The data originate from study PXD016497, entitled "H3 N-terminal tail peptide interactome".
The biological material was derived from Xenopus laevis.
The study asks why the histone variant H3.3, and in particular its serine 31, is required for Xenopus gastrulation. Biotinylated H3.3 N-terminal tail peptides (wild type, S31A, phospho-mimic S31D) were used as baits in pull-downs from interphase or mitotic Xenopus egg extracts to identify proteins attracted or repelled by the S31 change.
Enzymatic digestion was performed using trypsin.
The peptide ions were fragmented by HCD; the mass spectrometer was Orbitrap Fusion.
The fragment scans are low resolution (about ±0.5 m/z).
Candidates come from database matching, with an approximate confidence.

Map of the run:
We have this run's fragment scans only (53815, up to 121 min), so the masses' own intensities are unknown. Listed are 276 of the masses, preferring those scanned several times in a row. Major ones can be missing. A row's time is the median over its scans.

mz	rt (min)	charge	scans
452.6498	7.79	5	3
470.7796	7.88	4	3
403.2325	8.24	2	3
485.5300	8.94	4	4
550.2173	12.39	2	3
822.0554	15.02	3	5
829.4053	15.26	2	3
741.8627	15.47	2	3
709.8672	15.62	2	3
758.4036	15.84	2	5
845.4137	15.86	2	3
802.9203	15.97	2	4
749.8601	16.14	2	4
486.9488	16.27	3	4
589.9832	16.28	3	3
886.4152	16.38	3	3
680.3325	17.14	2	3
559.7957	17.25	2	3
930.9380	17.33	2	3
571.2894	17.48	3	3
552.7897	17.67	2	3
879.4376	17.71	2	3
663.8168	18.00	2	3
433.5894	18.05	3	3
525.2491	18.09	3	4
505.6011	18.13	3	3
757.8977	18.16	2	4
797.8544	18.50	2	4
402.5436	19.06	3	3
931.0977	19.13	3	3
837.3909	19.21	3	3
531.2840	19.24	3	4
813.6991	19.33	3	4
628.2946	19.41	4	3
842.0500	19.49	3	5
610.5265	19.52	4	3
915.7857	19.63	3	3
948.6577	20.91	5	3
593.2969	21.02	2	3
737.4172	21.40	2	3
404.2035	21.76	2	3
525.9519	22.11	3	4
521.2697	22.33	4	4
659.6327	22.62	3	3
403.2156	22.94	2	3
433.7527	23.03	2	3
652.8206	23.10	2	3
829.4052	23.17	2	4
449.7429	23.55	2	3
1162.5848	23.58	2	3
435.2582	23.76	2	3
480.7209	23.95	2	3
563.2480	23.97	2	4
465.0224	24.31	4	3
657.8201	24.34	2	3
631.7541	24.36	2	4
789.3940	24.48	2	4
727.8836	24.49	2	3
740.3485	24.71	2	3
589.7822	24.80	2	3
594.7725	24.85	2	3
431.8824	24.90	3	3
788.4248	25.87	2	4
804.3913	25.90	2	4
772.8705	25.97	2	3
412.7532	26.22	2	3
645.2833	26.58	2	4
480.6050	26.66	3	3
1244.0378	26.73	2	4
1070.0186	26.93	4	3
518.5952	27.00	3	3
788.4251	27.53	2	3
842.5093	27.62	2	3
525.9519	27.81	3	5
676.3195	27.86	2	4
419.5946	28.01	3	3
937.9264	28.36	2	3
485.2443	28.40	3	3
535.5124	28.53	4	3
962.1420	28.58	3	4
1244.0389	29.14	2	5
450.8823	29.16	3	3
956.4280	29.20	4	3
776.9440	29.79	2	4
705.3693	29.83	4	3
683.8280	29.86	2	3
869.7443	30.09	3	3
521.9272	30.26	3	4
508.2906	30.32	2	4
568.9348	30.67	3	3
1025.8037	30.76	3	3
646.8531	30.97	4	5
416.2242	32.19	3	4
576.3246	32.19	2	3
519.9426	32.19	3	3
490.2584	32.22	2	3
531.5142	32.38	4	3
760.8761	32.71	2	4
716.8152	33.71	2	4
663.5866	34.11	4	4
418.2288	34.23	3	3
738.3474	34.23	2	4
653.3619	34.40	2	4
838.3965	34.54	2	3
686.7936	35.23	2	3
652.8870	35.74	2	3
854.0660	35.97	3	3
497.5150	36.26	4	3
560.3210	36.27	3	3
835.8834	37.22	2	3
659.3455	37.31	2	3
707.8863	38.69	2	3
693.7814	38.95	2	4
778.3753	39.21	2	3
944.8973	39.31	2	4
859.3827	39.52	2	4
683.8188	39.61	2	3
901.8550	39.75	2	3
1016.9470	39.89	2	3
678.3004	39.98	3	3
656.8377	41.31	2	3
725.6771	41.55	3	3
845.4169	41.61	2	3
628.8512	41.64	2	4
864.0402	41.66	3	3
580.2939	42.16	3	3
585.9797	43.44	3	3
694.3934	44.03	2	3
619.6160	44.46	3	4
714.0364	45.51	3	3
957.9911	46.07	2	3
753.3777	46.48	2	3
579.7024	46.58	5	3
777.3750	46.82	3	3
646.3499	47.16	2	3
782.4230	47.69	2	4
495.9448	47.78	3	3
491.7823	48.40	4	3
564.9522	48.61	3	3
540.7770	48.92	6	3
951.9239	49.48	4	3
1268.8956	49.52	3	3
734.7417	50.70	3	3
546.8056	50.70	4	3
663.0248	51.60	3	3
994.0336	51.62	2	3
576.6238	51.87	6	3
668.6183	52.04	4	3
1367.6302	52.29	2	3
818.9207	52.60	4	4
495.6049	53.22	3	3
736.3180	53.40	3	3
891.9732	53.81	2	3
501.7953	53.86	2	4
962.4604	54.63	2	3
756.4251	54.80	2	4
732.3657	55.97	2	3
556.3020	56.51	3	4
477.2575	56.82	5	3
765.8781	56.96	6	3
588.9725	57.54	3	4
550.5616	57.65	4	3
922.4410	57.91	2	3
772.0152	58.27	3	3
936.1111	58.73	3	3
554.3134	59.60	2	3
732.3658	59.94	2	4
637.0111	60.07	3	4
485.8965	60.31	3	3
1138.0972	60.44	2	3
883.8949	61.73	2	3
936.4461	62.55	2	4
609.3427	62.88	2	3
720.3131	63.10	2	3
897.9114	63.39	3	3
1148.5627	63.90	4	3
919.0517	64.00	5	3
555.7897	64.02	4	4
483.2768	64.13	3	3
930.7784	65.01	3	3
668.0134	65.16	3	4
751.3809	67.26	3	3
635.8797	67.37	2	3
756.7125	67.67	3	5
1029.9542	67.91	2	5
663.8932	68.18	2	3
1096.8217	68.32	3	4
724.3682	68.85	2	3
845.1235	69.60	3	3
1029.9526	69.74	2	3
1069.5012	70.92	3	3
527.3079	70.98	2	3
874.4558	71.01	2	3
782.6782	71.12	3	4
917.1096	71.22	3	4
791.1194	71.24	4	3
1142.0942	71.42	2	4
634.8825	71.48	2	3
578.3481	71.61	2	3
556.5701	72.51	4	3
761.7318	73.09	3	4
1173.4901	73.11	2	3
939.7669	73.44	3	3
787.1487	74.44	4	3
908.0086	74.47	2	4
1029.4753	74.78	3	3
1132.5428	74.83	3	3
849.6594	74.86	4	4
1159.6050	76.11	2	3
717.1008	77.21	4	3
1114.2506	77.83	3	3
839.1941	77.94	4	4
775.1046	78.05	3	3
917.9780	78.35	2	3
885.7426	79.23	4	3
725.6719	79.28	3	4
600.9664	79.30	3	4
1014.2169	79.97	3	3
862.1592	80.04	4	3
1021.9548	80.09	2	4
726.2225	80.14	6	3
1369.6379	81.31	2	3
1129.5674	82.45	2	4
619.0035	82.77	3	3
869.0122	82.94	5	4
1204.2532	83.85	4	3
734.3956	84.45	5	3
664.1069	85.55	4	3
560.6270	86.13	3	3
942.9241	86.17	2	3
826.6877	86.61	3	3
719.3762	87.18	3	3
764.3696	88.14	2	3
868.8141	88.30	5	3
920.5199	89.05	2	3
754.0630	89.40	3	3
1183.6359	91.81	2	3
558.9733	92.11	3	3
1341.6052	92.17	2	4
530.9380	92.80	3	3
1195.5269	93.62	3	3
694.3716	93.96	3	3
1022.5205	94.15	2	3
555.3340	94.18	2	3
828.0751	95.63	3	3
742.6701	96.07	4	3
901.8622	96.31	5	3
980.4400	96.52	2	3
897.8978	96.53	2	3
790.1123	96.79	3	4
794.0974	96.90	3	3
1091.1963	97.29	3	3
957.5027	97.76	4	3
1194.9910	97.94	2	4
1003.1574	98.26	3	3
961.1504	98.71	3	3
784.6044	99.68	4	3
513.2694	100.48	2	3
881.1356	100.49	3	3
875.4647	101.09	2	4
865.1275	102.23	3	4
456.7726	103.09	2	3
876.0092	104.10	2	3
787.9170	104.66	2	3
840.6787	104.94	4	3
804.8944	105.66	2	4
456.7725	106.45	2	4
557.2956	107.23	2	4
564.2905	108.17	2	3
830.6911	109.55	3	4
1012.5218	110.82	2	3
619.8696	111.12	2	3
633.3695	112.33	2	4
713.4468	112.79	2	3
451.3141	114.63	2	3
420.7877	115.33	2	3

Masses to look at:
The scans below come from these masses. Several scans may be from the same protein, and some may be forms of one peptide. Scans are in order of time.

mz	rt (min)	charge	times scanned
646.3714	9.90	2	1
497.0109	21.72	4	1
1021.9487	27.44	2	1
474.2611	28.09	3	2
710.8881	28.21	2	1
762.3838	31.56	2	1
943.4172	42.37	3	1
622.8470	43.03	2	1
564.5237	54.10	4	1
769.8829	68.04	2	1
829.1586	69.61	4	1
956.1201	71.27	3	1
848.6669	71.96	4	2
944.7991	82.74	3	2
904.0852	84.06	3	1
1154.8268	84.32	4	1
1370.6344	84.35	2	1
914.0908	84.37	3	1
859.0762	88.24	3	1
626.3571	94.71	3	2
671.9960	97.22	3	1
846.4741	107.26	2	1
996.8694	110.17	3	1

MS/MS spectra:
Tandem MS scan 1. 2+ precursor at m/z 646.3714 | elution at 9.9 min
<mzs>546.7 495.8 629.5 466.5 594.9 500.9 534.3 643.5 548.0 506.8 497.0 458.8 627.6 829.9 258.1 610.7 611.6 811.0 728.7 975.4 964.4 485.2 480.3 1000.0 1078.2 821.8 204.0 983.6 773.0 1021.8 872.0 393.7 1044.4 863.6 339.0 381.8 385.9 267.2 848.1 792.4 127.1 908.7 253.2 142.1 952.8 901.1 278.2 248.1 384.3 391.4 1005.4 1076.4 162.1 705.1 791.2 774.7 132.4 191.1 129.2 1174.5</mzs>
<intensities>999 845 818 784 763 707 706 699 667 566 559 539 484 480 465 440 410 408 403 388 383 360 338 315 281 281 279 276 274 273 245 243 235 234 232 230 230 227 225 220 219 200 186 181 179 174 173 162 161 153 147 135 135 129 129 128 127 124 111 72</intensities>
Proposed sequence: none found

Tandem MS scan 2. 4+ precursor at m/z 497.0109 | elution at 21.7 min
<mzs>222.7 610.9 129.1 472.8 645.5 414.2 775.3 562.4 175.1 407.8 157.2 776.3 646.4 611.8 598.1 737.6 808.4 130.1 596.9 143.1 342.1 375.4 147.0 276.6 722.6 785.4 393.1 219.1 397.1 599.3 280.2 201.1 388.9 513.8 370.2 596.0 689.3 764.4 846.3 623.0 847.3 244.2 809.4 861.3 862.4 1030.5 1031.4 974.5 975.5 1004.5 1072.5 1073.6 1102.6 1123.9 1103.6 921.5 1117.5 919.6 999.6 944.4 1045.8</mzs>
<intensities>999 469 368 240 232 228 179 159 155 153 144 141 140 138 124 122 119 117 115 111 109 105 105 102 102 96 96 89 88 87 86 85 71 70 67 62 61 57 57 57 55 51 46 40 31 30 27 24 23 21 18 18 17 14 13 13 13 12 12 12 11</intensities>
Proposed sequence: KGIDPSPS[Phospho]PLKPEDIRR
How sure: 0.95
Alternative assignments: none found
Assigned peaks:
y3++ 222.7
prec-H3PO4++++ 472.8
y11-H3PO4++ 645.5
b4 414.2
y9++ 562.4
y1 175.1
y1-H2O 157.2
b6 598.1
y13-H3PO4++ or y12++ 737.6
y10-H3PO4++ 596.9
y9+++ 375.4
b14-H3PO4++ 722.6
y6 785.4
y6++ 393.1
b4-NH3 397.1
y4++ 280.2
y8++ 513.8
y12-H3PO4++ 689.3
b8-H3PO4 764.4
b9-H3PO4 861.3
b10-H3PO4 974.5
b10 1072.5
b11-H3PO4 1102.6
b11-H3PO4 iso1 1103.6

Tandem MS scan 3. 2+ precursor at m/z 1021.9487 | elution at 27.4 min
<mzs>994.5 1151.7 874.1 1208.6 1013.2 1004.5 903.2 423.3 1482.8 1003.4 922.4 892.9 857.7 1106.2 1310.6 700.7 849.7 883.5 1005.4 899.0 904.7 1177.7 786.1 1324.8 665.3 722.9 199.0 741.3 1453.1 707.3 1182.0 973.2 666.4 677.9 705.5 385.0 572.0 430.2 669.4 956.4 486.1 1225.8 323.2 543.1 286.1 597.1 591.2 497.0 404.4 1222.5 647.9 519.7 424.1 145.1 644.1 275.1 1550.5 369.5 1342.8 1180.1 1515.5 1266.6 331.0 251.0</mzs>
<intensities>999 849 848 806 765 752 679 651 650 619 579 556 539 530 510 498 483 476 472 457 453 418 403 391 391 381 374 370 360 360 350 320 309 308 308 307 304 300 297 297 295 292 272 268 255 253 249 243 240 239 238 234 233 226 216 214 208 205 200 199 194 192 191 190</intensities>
Proposed sequence: SSESGDGNTGTQTNGLDFQK
How sure: 0.90
Alternative assignments: none found
Assigned peaks:
y10 1151.7
y11 1208.6
prec-H2O++ 1013.2
y8 922.4
y6 707.3
b5-H2O 430.2
b3-H2O 286.1
b13 1222.5
y2 275.1

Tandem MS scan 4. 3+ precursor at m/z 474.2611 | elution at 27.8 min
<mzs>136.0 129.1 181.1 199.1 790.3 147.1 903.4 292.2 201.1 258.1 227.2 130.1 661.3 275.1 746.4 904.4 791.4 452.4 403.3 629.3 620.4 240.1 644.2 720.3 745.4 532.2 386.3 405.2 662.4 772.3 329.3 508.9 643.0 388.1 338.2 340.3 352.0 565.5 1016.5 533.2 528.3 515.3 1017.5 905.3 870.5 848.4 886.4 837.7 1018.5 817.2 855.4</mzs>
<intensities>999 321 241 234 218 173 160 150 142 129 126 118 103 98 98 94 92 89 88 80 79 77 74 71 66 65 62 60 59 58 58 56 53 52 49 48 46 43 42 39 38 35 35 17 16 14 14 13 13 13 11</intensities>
Proposed sequence: YQLLIEEEKQK
How sure: 0.99
Alternative assignments: none found
Assigned peaks:
imm Y 136.0
y1-H2O 129.1
y6 790.3
y1 147.1
y7 903.4
b2 292.2
y2-NH3 258.1
y5 661.3
y2 275.1
y7 iso1 904.4
y6 iso1 791.4
y7++ 452.4
y3 403.3
y10-H2O++ 620.4
y5-NH3 644.2
y4 532.2
b3 405.2
y6-H2O 772.3
y8++ 508.9
b3-NH3 388.1
y8 1016.5
b8 1018.5

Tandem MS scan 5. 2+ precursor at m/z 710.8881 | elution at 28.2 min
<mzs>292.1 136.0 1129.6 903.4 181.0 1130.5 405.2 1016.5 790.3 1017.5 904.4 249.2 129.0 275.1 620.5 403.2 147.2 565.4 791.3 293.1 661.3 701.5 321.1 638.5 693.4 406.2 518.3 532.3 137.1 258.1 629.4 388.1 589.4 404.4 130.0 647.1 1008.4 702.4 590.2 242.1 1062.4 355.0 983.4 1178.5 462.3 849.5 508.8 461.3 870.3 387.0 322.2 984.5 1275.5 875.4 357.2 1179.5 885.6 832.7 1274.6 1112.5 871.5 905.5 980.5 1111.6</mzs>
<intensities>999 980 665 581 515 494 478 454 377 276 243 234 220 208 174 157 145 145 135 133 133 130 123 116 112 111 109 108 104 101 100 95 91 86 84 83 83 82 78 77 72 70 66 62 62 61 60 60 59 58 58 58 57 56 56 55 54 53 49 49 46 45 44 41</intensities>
The same neutral mass as scan 4, at another charge and at about the same time. Recurring here: that scan's y2, y3, y4, y5, y6, y7, y8 and y8++.
Proposed sequence: YQLLIEEEKQK
How sure: 0.99
Alternative assignments: none found
Assigned peaks:
b2 292.1
y9 1129.6
y7 903.4
y9 iso1 1130.5
b3 405.2
y8 1016.5
y6 790.3
y8 iso1 1017.5
y7 iso1 904.4
y1-H2O 129.0
y2 275.1
y10-H2O++ 620.5
y3 403.2
y1 147.2
y9++ 565.4
y6 iso1 791.3
y5 661.3
b3 iso1 406.2
b4 518.3
y4 532.3
y2-NH3 258.1
b3-NH3 388.1
y8++ 508.8
b10 1274.6
y9-NH3 1112.5
y9-H2O 1111.6

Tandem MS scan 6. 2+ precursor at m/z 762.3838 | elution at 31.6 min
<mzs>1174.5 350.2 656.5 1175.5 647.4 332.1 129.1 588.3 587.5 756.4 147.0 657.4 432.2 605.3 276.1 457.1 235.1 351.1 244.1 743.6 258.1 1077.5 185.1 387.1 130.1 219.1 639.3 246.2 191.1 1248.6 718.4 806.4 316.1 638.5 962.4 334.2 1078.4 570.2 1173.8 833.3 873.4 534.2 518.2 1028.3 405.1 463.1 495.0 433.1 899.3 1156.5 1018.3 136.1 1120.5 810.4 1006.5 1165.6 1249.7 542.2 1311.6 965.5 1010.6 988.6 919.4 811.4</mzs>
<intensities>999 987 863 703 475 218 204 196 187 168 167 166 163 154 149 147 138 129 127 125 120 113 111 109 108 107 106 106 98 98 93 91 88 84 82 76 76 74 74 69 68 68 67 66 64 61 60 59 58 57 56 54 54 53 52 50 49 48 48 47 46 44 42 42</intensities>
Proposed sequence: LVHPDEDISLEEK
How sure: 0.99
Alternative assignments: none found
Assigned peaks:
y10 1174.5
b3 350.2
y11++ 656.5
y10 iso1 1175.5
y11-H2O++ 647.4
b3-H2O 332.1
y1-H2O 129.1
y5-NH3 or y10++ 588.3
y1 147.0
y5 605.3
y2 276.1
b3 iso1 351.1
y2-H2O 258.1
y9 1077.5
a2 185.1
y3-H2O 387.1
b11 1248.6
y6 718.4
b7 806.4
y8 962.4
y9 iso1 1078.4
y7 833.3
a5 534.2
y4 518.2
y3 405.1
y10-H2O 1156.5
b9 1006.5
b11 iso1 1249.7
y11 1311.6
b9-H2O 988.6
b8 919.4

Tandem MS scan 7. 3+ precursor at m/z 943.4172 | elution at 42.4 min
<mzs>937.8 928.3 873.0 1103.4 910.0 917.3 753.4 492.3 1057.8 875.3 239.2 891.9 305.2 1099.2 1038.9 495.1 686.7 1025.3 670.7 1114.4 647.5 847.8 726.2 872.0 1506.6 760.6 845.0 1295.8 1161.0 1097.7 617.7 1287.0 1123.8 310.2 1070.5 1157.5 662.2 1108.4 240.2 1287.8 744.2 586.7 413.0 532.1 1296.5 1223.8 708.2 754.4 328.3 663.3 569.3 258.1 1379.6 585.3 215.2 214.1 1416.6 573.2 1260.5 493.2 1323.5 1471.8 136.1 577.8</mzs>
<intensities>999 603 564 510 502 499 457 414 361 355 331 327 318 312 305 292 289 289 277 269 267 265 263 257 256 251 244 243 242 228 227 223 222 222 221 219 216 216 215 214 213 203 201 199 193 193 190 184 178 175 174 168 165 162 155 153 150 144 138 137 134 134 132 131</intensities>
Proposed sequence: HTQQEEPTENEPDHSEYAVDLGFR
How sure: 0.90
Alternative assignments: none found
Assigned peaks:
prec-H2O+++ 937.8
y19++ 1103.4
b6 or y13++ 753.4
y4 492.3
y15++ 875.3
b2 239.2
y2-NH3 305.2
y18++ 1038.9
b4 495.1
y11++ 647.5
y22++ 1295.8
y4 iso1 493.2
b11 1323.5
imm Y 136.1

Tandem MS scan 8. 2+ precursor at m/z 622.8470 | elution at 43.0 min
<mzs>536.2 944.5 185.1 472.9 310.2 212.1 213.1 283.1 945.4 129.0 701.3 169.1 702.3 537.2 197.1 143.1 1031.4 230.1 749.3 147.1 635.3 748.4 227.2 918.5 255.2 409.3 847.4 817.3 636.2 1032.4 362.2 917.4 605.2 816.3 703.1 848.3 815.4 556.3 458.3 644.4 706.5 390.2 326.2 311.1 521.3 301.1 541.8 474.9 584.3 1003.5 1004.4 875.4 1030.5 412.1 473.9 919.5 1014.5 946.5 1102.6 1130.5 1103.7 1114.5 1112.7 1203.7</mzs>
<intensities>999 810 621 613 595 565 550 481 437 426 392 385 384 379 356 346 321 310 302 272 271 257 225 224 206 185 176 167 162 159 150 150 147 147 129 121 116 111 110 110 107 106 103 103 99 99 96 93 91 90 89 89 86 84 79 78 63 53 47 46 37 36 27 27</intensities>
Proposed sequence: AASAPVIVPEYK
How sure: 0.99
Alternative assignments: none found
Assigned peaks:
y4 536.2
y8 944.5
y8++ 472.9
y2 310.2
b3-H2O 212.1
b4-H2O 283.1
y8 iso1 945.4
y1-H2O 129.0
y4 iso1 537.2
b2 143.1
b3 230.1
y1 147.1
y5 635.3
y6 748.4
y7 847.4
y7 iso1 848.3
b4 301.1
y10 1102.6
y10 iso1 1103.7

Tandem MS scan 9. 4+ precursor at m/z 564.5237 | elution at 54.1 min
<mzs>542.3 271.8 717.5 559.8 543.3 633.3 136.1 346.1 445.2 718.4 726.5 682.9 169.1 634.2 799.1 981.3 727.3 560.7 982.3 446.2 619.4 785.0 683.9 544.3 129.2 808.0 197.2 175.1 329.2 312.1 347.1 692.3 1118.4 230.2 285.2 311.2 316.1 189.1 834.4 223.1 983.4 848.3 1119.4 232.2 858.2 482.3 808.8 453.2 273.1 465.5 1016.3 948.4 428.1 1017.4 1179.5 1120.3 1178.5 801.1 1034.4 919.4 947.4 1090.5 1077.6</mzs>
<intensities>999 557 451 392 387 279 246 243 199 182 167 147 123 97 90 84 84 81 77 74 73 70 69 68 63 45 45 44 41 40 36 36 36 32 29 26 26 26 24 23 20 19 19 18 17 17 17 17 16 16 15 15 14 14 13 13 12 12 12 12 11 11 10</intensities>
Proposed sequence: STTKDDDAFHFVSYVPVNGR
How sure: 0.98
Alternative assignments: none found
Assigned peaks:
y5 542.3
y5++ 271.8
b13-H2O++ or y19-H2O+++ 717.5
b10++ 559.8
y5 iso1 543.3
b11++ 633.3
imm Y 136.1
y3 346.1
y4 445.2
b13++ 726.5
b12++ 682.9
b14-H2O++ 799.1
b9 981.3
b14++ 808.0
y1 175.1
y3-NH3 329.2
b10 1118.4
b2 189.1
b8 834.4
y4++ 223.1
b10 iso1 1119.4

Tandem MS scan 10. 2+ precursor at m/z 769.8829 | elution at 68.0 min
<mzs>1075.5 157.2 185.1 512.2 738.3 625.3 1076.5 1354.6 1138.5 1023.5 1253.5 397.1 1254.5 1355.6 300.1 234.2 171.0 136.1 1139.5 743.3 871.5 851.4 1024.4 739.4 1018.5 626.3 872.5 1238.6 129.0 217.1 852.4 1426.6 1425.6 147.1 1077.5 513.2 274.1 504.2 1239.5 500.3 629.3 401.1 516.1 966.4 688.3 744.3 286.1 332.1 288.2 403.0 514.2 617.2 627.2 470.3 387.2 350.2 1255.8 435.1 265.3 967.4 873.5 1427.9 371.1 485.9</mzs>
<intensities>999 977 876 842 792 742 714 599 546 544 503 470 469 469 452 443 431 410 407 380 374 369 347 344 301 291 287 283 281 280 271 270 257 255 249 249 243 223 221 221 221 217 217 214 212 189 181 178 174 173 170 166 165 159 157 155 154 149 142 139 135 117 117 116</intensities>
Proposed sequence: LATDDGDILLDYSK
How sure: 0.99
Alternative assignments: none found
Assigned peaks:
a2 157.2
b2 185.1
y4 512.2
y6 738.3
y5 625.3
y12 1354.6
y10 1138.5
y9 1023.5
y11 1253.5
y3 397.1
y11 iso1 1254.5
y12 iso1 1355.6
y2 234.2
imm Y 136.1
y10 iso1 1139.5
y7 851.4
y9 iso1 1024.4
y6 iso1 739.4
y5 iso1 626.3
y1-H2O 129.0
y2-NH3 217.1
y13 iso1 1426.6
y13 1425.6
y1 147.1
y4 iso1 513.2
b4 401.1
b5 516.1
y8 966.4
b7 688.3
b3 286.1
y8 iso1 967.4

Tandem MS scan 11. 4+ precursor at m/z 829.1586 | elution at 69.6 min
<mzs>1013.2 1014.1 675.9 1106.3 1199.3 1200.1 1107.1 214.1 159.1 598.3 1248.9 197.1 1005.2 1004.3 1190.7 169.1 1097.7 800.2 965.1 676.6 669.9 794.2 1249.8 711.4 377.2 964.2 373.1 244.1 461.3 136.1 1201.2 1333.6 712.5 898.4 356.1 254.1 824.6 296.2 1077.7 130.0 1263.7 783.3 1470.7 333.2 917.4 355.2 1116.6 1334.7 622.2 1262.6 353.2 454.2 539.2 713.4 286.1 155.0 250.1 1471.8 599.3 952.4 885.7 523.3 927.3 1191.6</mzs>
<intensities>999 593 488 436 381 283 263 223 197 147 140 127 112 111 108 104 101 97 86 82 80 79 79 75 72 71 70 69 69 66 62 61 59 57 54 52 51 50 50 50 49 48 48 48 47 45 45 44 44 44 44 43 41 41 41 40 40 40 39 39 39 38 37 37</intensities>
Proposed sequence: VNYSTGPVVWGEPGTNGQHAFYQLIHQGTR
How sure: 0.99
Alternative assignments: none found
Assigned peaks:
y18++ 1013.2
y18+++ 675.9
y20++ 1106.3
y21++ 1199.3
b2 214.1
imm W 159.1
y5 598.3
y22++ 1248.9
b2-NH3 197.1
y18-H2O++ or y18-NH3++ 1004.3
y18-H2O+++ 669.9
y6 711.4
b3 377.2
y4 461.3
imm Y 136.1
y11 1333.6
y19++ 1077.7
y12 1470.7
y3 333.2
b9 917.4
y11 iso1 1334.7
b6 622.2
y10 1262.6
y12 iso1 1471.8
y5 iso1 599.3
y8 952.4
y15++ 885.7

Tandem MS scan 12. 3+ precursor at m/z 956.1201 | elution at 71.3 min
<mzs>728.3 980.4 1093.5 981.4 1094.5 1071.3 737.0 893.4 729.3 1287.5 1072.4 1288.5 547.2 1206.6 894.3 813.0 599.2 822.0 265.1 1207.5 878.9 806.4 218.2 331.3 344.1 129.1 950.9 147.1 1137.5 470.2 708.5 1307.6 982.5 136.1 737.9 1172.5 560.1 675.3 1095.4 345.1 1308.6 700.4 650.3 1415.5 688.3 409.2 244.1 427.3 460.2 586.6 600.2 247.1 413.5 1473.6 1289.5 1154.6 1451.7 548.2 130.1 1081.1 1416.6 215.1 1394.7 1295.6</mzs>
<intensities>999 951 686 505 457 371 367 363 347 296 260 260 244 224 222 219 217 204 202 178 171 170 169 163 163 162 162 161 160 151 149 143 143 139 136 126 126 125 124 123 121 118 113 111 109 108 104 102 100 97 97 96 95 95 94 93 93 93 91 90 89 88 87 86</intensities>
Proposed sequence: RIAEEEPMDTDQGSTLLSSMQSEIAK
How sure: 0.99
Alternative assignments: none found
Assigned peaks:
b6 728.3
y9 980.4
y10 1093.5
y9 iso1 981.4
y10 iso1 1094.5
b9 1071.3
b13++ 737.0
y8 893.4
b6 iso1 729.3
b11 1287.5
b9 iso1 1072.4
b11 iso1 1288.5
y5 547.2
y11 1206.6
y8 iso1 894.3
b5 599.2
b15-H2O++ 822.0
y11 iso1 1207.5
y7 806.4
y2 218.2
y3 331.3
a1 or y1-H2O 129.1
y1 147.1
b4 470.2
b12++ 708.5
y12 1307.6
b2++ 136.1
b10 1172.5
y6 675.3
y12 iso1 1308.6
a6 700.4
b12 1415.5
y4 460.2
b5 iso1 600.2
y14 1451.7
y5 iso1 548.2
b12 iso1 1416.6
y13 1394.7

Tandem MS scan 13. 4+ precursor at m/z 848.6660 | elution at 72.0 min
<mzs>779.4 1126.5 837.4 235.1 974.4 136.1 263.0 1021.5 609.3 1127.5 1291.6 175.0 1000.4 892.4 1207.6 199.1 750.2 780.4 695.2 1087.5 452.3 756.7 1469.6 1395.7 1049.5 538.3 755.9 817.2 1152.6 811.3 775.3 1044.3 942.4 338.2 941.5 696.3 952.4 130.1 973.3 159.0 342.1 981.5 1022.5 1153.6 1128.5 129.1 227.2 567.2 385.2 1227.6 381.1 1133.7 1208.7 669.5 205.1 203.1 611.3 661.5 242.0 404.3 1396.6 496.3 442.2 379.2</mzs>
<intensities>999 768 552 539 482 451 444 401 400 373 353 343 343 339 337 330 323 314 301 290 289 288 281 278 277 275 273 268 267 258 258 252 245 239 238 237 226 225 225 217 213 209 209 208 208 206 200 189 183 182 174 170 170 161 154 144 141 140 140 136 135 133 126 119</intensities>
Proposed sequence: YVLTGRYDSAPATDGSGTALGWTVAWKN[Deamidated]NYR
How sure: 0.80
Alternative assignments: YVLTGRYDSAPATDGSGTALGWTVAWKNN[Deamidated]YR (prob. 0.20)
Same sequence; the site is what is uncertain.
Assigned peaks under the best match:
b10 1126.5
a2 235.1
imm Y 136.1
b2 263.0
y16+++ 609.3
b10 iso1 1127.5
y1 175.0
y5 695.2
y3 452.3
b13 or y11 1395.7
y19++ 1049.5
b14++ or y21+++ 755.9
y9 1152.6
b15-H2O++ 775.3
b19++ 942.4
y2 338.2
y17++ 941.5
y7 952.4
imm W 159.0
y9 iso1 1153.6
y4 567.2
y21++ 1133.7

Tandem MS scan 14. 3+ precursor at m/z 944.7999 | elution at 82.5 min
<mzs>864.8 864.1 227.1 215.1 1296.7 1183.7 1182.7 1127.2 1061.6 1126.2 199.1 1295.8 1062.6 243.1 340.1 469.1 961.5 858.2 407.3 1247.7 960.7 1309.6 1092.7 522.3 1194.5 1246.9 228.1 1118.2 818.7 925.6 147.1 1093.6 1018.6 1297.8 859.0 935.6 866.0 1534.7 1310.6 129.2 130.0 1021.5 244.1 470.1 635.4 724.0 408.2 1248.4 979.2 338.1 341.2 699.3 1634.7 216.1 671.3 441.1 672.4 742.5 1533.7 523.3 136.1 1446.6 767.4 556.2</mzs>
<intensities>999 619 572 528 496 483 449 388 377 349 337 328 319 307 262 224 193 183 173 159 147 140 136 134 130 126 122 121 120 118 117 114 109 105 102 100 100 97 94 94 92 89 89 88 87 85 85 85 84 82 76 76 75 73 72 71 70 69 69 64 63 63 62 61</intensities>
Proposed sequence: IEPELESDATITSHDSSTNGLIDFIK
How sure: 0.99
Alternative assignments: none found
Assigned peaks:
y24+++ 864.1
a2 215.1
y22++ 1182.7
y20++ 1061.6
y21++ 1126.2
y24++ 1295.8
b2 243.1
b3 340.1
b4 469.1
y3 407.3
y18++ 960.7
y12 1309.6
y4 522.3
y11 1194.5
y23++ 1246.9
y1 147.1
y12 iso1 1310.6
b4 iso1 470.1
y5 635.4
y13++ 724.0
y15 1634.7
a4 441.1
y14 1533.7
y4 iso1 523.3
y13 1446.6
y14++ 767.4

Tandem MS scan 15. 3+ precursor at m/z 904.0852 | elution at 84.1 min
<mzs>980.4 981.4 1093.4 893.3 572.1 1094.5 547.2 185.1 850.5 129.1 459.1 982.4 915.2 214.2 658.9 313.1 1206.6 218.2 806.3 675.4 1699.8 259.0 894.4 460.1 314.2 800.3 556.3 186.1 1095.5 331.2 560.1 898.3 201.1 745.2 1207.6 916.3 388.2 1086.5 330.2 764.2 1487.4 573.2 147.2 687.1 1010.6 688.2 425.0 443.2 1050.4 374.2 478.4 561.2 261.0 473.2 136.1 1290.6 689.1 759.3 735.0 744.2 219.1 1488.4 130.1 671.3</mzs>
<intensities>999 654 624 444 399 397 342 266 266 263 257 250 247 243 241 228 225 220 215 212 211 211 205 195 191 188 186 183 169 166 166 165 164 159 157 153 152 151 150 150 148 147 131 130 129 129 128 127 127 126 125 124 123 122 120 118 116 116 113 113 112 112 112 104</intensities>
Against scan 12, this peptide measures about 156.10 Da lighter. The peaks in common include scan 12's y3, y5, y6, y7, y8, y9, y10 and y11. Moved by the same mass, divided by the ion's charge: scan 12's b5 to 443.2 (b4 here), b6 to 572.1 (b5 here), b9 to 915.2 (b8 here), b13++ to 658.9 (b12++ here).
Proposed sequence: IAEEEPMDTDQGSTLLSSMQSEIAK
How sure: 0.99
Alternative assignments: none found
Assigned peaks:
y9 980.4
y9 iso1 981.4
y10 1093.4
y8 893.3
b5 572.1
y10 iso1 1094.5
y5 547.2
b2 185.1
y1-H2O 129.1
b8 915.2
b12++ 658.9
y3-H2O 313.1
y11 1206.6
y2 218.2
y7 806.3
y6 675.4
y8 iso1 894.4
b7 800.3
y3 331.2
y2-NH3 201.1
y11 iso1 1207.6
b8 iso1 916.3
b5 iso1 573.2
y1 147.2
b4 443.2

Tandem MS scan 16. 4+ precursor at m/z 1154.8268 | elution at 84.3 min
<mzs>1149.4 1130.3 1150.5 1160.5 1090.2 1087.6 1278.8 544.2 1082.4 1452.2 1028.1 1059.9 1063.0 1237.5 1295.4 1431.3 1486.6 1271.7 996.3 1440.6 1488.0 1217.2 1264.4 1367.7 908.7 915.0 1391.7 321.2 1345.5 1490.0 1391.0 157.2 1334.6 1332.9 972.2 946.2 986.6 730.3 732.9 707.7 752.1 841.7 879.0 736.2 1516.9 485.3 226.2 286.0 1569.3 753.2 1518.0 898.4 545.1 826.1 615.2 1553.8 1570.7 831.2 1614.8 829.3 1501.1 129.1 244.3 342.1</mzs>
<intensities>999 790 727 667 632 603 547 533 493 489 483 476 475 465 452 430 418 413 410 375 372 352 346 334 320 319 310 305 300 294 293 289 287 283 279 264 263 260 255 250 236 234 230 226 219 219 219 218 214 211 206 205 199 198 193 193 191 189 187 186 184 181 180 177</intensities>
Proposed sequence: VLEDNSIPFDPILYLGEHLMRHNPDYVSDIQSNSYVQGLK
How sure: 0.80
Alternative assignments: none found
Assigned peaks:
b20++ 1149.4
b10 1130.3
y20++ 1160.5
y5 544.2
y19++ 1082.4
b22++ 1295.4
y16++ or y8 908.7
y12-NH3 1334.6
b5++ 286.0
y5 iso1 545.1
y26++ 1501.1
y1-H2O 129.1
b3 342.1

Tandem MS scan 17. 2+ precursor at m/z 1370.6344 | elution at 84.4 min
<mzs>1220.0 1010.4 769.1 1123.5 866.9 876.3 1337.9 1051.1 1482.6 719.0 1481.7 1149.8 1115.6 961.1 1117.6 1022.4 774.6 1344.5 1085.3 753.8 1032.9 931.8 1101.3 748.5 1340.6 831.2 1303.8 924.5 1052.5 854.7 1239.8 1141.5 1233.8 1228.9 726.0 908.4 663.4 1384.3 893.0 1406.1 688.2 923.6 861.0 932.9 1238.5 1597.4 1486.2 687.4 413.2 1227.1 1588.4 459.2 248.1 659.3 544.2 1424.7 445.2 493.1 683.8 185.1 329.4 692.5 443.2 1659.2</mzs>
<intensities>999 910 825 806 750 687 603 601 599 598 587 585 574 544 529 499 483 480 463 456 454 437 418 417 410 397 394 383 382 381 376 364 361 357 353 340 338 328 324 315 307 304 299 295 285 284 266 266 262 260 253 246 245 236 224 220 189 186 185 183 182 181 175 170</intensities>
Proposed sequence: IAEEEPMDTDQGSTLLSSMQSEITK
How sure: 0.90
Alternative assignments: none found
Assigned peaks:
y9 1010.4
y10 1123.5
y12 1337.9
y14 iso1 1482.6
y14 1481.7
y21++ 1149.8
y20++ 1085.3
y8 923.6
y6-H2O 687.4
y2 248.1
a5 544.2
y13 1424.7
b2 185.1
b4 443.2

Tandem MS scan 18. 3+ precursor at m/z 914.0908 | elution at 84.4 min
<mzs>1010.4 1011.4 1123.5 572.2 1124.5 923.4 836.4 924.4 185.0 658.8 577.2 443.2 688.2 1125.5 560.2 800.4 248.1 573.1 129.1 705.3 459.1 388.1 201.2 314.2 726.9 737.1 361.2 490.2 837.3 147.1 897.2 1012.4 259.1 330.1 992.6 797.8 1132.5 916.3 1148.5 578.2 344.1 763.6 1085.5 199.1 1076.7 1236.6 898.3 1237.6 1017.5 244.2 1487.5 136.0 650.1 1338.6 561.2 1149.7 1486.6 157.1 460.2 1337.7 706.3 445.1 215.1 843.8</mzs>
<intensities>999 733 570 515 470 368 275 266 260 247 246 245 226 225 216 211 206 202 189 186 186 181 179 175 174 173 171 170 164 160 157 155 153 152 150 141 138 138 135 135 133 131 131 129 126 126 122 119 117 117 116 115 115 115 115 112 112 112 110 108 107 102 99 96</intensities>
Same neutral mass as scan 17, at another charge and at about the same time. Recurring here: that scan's b2, b4, y2, y8, y9, y10, y12 and y20++.
Proposed sequence: IAEEEPMDTDQGSTLLSSMQSEITK
How sure: 0.99
Alternative assignments: none found
Assigned peaks:
y9 1010.4
y9 iso1 1011.4
y10 1123.5
b5 572.2
y10 iso1 1124.5
y8 923.4
y7 836.4
y8 iso1 924.4
b2 185.0
b12++ 658.8
y5 577.2
b4 443.2
b7 or b15-H2O++ 800.4
y2 248.1
b5 iso1 573.1
y1-H2O 129.1
y6 705.3
b3 314.2
y3 361.2
y4 490.2
y7 iso1 837.3
y1 147.1
b8-H2O 897.2
y3-NH3 344.1
y20++ 1085.5
y11 1236.6
y11 iso1 1237.6
a2 157.1
y12 1337.7
y6 iso1 706.3

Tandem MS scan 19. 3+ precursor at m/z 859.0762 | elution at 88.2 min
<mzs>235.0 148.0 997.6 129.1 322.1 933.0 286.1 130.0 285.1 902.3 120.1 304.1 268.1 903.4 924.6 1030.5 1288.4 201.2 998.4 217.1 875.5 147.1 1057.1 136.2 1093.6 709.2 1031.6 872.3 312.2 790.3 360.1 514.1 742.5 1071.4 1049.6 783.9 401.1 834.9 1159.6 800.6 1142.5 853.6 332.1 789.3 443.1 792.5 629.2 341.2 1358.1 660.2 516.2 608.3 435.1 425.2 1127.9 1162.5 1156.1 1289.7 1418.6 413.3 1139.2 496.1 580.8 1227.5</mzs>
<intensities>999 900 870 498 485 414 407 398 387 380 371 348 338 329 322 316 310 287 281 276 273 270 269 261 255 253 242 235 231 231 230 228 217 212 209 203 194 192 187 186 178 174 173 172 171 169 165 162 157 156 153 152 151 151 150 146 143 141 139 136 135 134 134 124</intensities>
Proposed sequence: MDITAKELQEEKETAFEFLSSE
How sure: 0.99
Alternative assignments: none found
Assigned peaks:
y2 235.0
y1 148.0
b17++ 997.6
y3 322.1
b16++ 933.0
b8 902.3
imm F 120.1
y3-H2O 304.1
b9 or y9 1030.5
b11 1288.4
y2-H2O 217.1
b12++ or y12++ 709.2
b3 360.1
b5-H2O 514.1
b18++ 1071.4
b10 or y10 1159.6
b10-NH3 or y10-NH3 1142.5
a3 332.1
b7 789.3
b4-H2O 443.1
b6 660.2
b13+++ or b9++ 516.2
y4 435.1
b19++ 1127.9
b20-NH3++ or b20-H2O++ 1162.5
y20-H2O++ 1156.1
b10++ 580.8

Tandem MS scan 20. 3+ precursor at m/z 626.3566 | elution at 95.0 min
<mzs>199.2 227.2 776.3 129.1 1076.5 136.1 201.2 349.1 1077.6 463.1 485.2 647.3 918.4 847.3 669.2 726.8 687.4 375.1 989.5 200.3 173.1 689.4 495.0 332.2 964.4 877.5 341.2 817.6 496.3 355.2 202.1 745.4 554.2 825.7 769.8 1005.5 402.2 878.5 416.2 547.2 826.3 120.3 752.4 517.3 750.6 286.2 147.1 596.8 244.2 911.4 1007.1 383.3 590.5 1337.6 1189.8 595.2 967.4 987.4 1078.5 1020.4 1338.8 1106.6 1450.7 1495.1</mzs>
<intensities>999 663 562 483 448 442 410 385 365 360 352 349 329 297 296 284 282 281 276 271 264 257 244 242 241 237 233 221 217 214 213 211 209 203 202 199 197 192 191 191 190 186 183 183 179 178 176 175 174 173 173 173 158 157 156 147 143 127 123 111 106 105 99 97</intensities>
Proposed sequence: ILLSNFLAQTEALMKGK
How sure: 0.99
Alternative assignments: none found
Assigned peaks:
a2 199.2
b2 227.2
y7 776.3
y1-H2O 129.1
y10 1076.5
y10 iso1 1077.6
y4 463.1
y6 647.3
y12++ 669.2
y3 332.2
y8 877.5
y14++ 769.8
y9 1005.5
y15++ 826.3
y1 147.1
y11 1189.8
y11++ 595.2
y13 1450.7

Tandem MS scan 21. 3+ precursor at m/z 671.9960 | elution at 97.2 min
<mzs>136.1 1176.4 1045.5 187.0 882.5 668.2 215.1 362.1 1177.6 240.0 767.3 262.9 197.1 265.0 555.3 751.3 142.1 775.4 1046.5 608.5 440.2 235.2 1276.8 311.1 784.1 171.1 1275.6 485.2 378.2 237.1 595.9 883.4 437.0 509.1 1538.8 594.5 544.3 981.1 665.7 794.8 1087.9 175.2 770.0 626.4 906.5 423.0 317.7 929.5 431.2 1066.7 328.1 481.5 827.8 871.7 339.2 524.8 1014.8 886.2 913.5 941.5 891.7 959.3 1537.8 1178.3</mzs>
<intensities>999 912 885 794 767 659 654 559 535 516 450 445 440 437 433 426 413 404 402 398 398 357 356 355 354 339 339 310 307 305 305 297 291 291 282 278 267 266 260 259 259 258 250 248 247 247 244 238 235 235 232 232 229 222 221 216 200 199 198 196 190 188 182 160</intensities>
Proposed sequence: ITYVDFVMYDVLDQHR
How sure: 0.99
Alternative assignments: none found
Assigned peaks:
imm Y 136.1
y9 1176.4
y8 1045.5
a2 187.0
y7 882.5
y5 668.2
b2 215.1
y9 iso1 1177.6
y6 767.3
b2-H2O 197.1
y4 555.3
y8 iso1 1046.5
y3 440.2
y10 1275.6
b8++ 485.2
b3 378.2
y7 iso1 883.4
y1 175.2
y12 1537.8

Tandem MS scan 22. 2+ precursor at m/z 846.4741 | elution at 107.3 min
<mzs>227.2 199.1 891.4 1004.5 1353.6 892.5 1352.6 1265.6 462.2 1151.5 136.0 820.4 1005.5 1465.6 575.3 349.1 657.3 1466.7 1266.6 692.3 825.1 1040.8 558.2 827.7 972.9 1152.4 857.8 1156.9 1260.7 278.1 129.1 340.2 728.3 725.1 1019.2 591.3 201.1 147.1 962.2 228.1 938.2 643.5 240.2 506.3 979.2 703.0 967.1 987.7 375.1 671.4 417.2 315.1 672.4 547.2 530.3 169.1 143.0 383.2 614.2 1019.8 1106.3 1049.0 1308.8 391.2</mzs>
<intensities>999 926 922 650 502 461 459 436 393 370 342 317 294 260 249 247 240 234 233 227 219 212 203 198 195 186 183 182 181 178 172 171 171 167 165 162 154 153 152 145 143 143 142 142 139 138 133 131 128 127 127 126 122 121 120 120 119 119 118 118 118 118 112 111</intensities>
Compared with scan 20, the neutral mass is about 185.11 Da lighter. Shared peaks include scan 20's b2 and y1. Shifted by that mass: that scan's y4 to 278.1 (y2 here), y6 to 462.2 (y4 here), y7 to 591.3 (y5 here), y8 to 692.3 (y6 here), y9 to 820.4 (y7 here).
Proposed sequence: ILLSNFLAQTEALMK
How sure: 0.99
Alternative assignments: none found
Assigned peaks:
b2 227.2
a2 199.1
y8 891.4
y9 1004.5
y8 iso1 892.5
y12 1352.6
y11 1265.6
y4 462.2
y10 1151.5
y7 820.4
y9 iso1 1005.5
y13 1465.6
y13 iso1 1466.7
y11 iso1 1266.6
y6 692.3
y10 iso1 1152.4
y2 278.1
b3 340.2
y5 591.3
y1 147.1
b6-NH3 671.4
y3 391.2

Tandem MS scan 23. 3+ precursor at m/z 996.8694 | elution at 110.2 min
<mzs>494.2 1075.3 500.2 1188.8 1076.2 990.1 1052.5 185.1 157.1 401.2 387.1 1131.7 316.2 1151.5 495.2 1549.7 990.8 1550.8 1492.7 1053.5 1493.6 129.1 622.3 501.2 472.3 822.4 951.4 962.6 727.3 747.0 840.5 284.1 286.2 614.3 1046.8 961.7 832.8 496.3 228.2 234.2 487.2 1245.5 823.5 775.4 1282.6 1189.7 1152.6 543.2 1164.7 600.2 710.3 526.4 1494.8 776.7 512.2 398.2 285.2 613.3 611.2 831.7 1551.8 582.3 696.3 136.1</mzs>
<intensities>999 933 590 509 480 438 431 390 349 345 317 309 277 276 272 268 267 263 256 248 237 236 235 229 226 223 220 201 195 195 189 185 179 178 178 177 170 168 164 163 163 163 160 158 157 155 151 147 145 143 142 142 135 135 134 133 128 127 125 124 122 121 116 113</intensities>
Proposed sequence: AITDVINIGIGGSDLGPLMVTESLKPYSK
How sure: 0.99
Alternative assignments: none found
Assigned peaks:
y4 494.2
y21++ 1075.3
b5 500.2
y23++ 1188.8
y19++ 990.1
y9 1052.5
b2 185.1
a2 157.1
b4 401.2
y22++ 1131.7
y10 1151.5
y4 iso1 495.2
y14 1549.7
prec-H2O+++ 990.8
y14 iso1 1550.8
y13 1492.7
y9 iso1 1053.5
y13 iso1 1493.6
y1-H2O 129.1
y5 622.3
b5 iso1 501.2
y7 822.4
y8 951.4
b7 727.3
y13++ 747.0
b8 840.5
b3 286.2
y20++ 1046.8
y18++ 961.7
y2 234.2
y24++ 1245.5
y14++ 775.4
y11 1282.6
y10 iso1 1152.6
b7-NH3 710.3
b6 613.3
imm Y 136.1

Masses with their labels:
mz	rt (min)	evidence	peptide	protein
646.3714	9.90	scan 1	unlabelled	-
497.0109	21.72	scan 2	KGIDPSPS[Phospho]PLKPEDIRR	ufd1.L
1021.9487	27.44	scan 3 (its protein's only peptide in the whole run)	SSESGDGNTGTQTNGLDFQK	pou2f1.L (rests on one peptide)
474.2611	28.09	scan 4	YQLLIEEEKQK	uchl5.L
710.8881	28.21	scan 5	YQLLIEEEKQK	uchl5.L
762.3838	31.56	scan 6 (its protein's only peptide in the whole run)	LVHPDEDISLEEK	znf207 (rests on one peptide)
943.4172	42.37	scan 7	HTQQEEPTENEPDHSEYAVDLGFR	a variant or close relative of ufd1.L
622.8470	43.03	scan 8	AASAPVIVPEYK	spag5.L
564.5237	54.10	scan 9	STTKDDDAFHFVSYVPVNGR	uchl5.L
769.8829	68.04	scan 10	LATDDGDILLDYSK	gpi.L
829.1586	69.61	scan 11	VNYSTGPVVWGEPGTNGQHAFYQLIHQGTR	gpi.L
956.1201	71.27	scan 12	RIAEEEPMDTDQGSTLLSSMQSEIAK	uchl5.L
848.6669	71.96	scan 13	YVLTGRYDSAPATDGSGTALGWTVAWKN[Deamidated]NYR (site uncertain)	Streptavidin (P22629) of Streptomyces avidinii, a contaminant
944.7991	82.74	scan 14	IEPELESDATITSHDSSTNGLIDFIK	gpi.L
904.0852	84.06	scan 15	IAEEEPMDTDQGSTLLSSMQSEIAK	uchl5.L
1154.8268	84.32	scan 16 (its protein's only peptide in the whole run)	VLEDNSIPFDPILYLGEHLMRHNPDYVSDIQSNSYVQGLK (uncertain)	efcab5.S, if the peptide is right (rests on one peptide)
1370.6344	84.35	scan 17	IAEEEPMDTDQGSTLLSSMQSEITK	a variant or close relative of uchl5.L
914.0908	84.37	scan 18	IAEEEPMDTDQGSTLLSSMQSEITK	a variant or close relative of uchl5.L
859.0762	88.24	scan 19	MDITAKELQEEKETAFEFLSSE	mdh1.L
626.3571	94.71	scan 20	ILLSNFLAQTEALMKGK	gpi.L
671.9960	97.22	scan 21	ITYVDFVMYDVLDQHR	gstm1.S
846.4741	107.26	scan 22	ILLSNFLAQTEALMK	gpi.L
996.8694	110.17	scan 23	AITDVINIGIGGSDLGPLMVTESLKPYSK	gpi.L

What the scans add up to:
- Scans 2 and 7: 2 peptides of Ubiquitin recognition factor in ER-associated degradation protein 1 (ufd1.L, Q6INJ6) or of its close relatives.
- Scans 4, 5, 9, 12, 15, 17 and 18: 5 peptides of Ubiquitin carboxyl-terminal hydrolase (uchl5.L, Q0D260) or of its close relatives.
- Scans 10, 11, 14, 20, 22 and 23: 6 peptides of Glucose-6-phosphate isomerase (gpi.L, A0A1L8GL32). These scans cover residues 43-56, 147-175, 370-399, 423-439 and 524-549 of its 553 residues.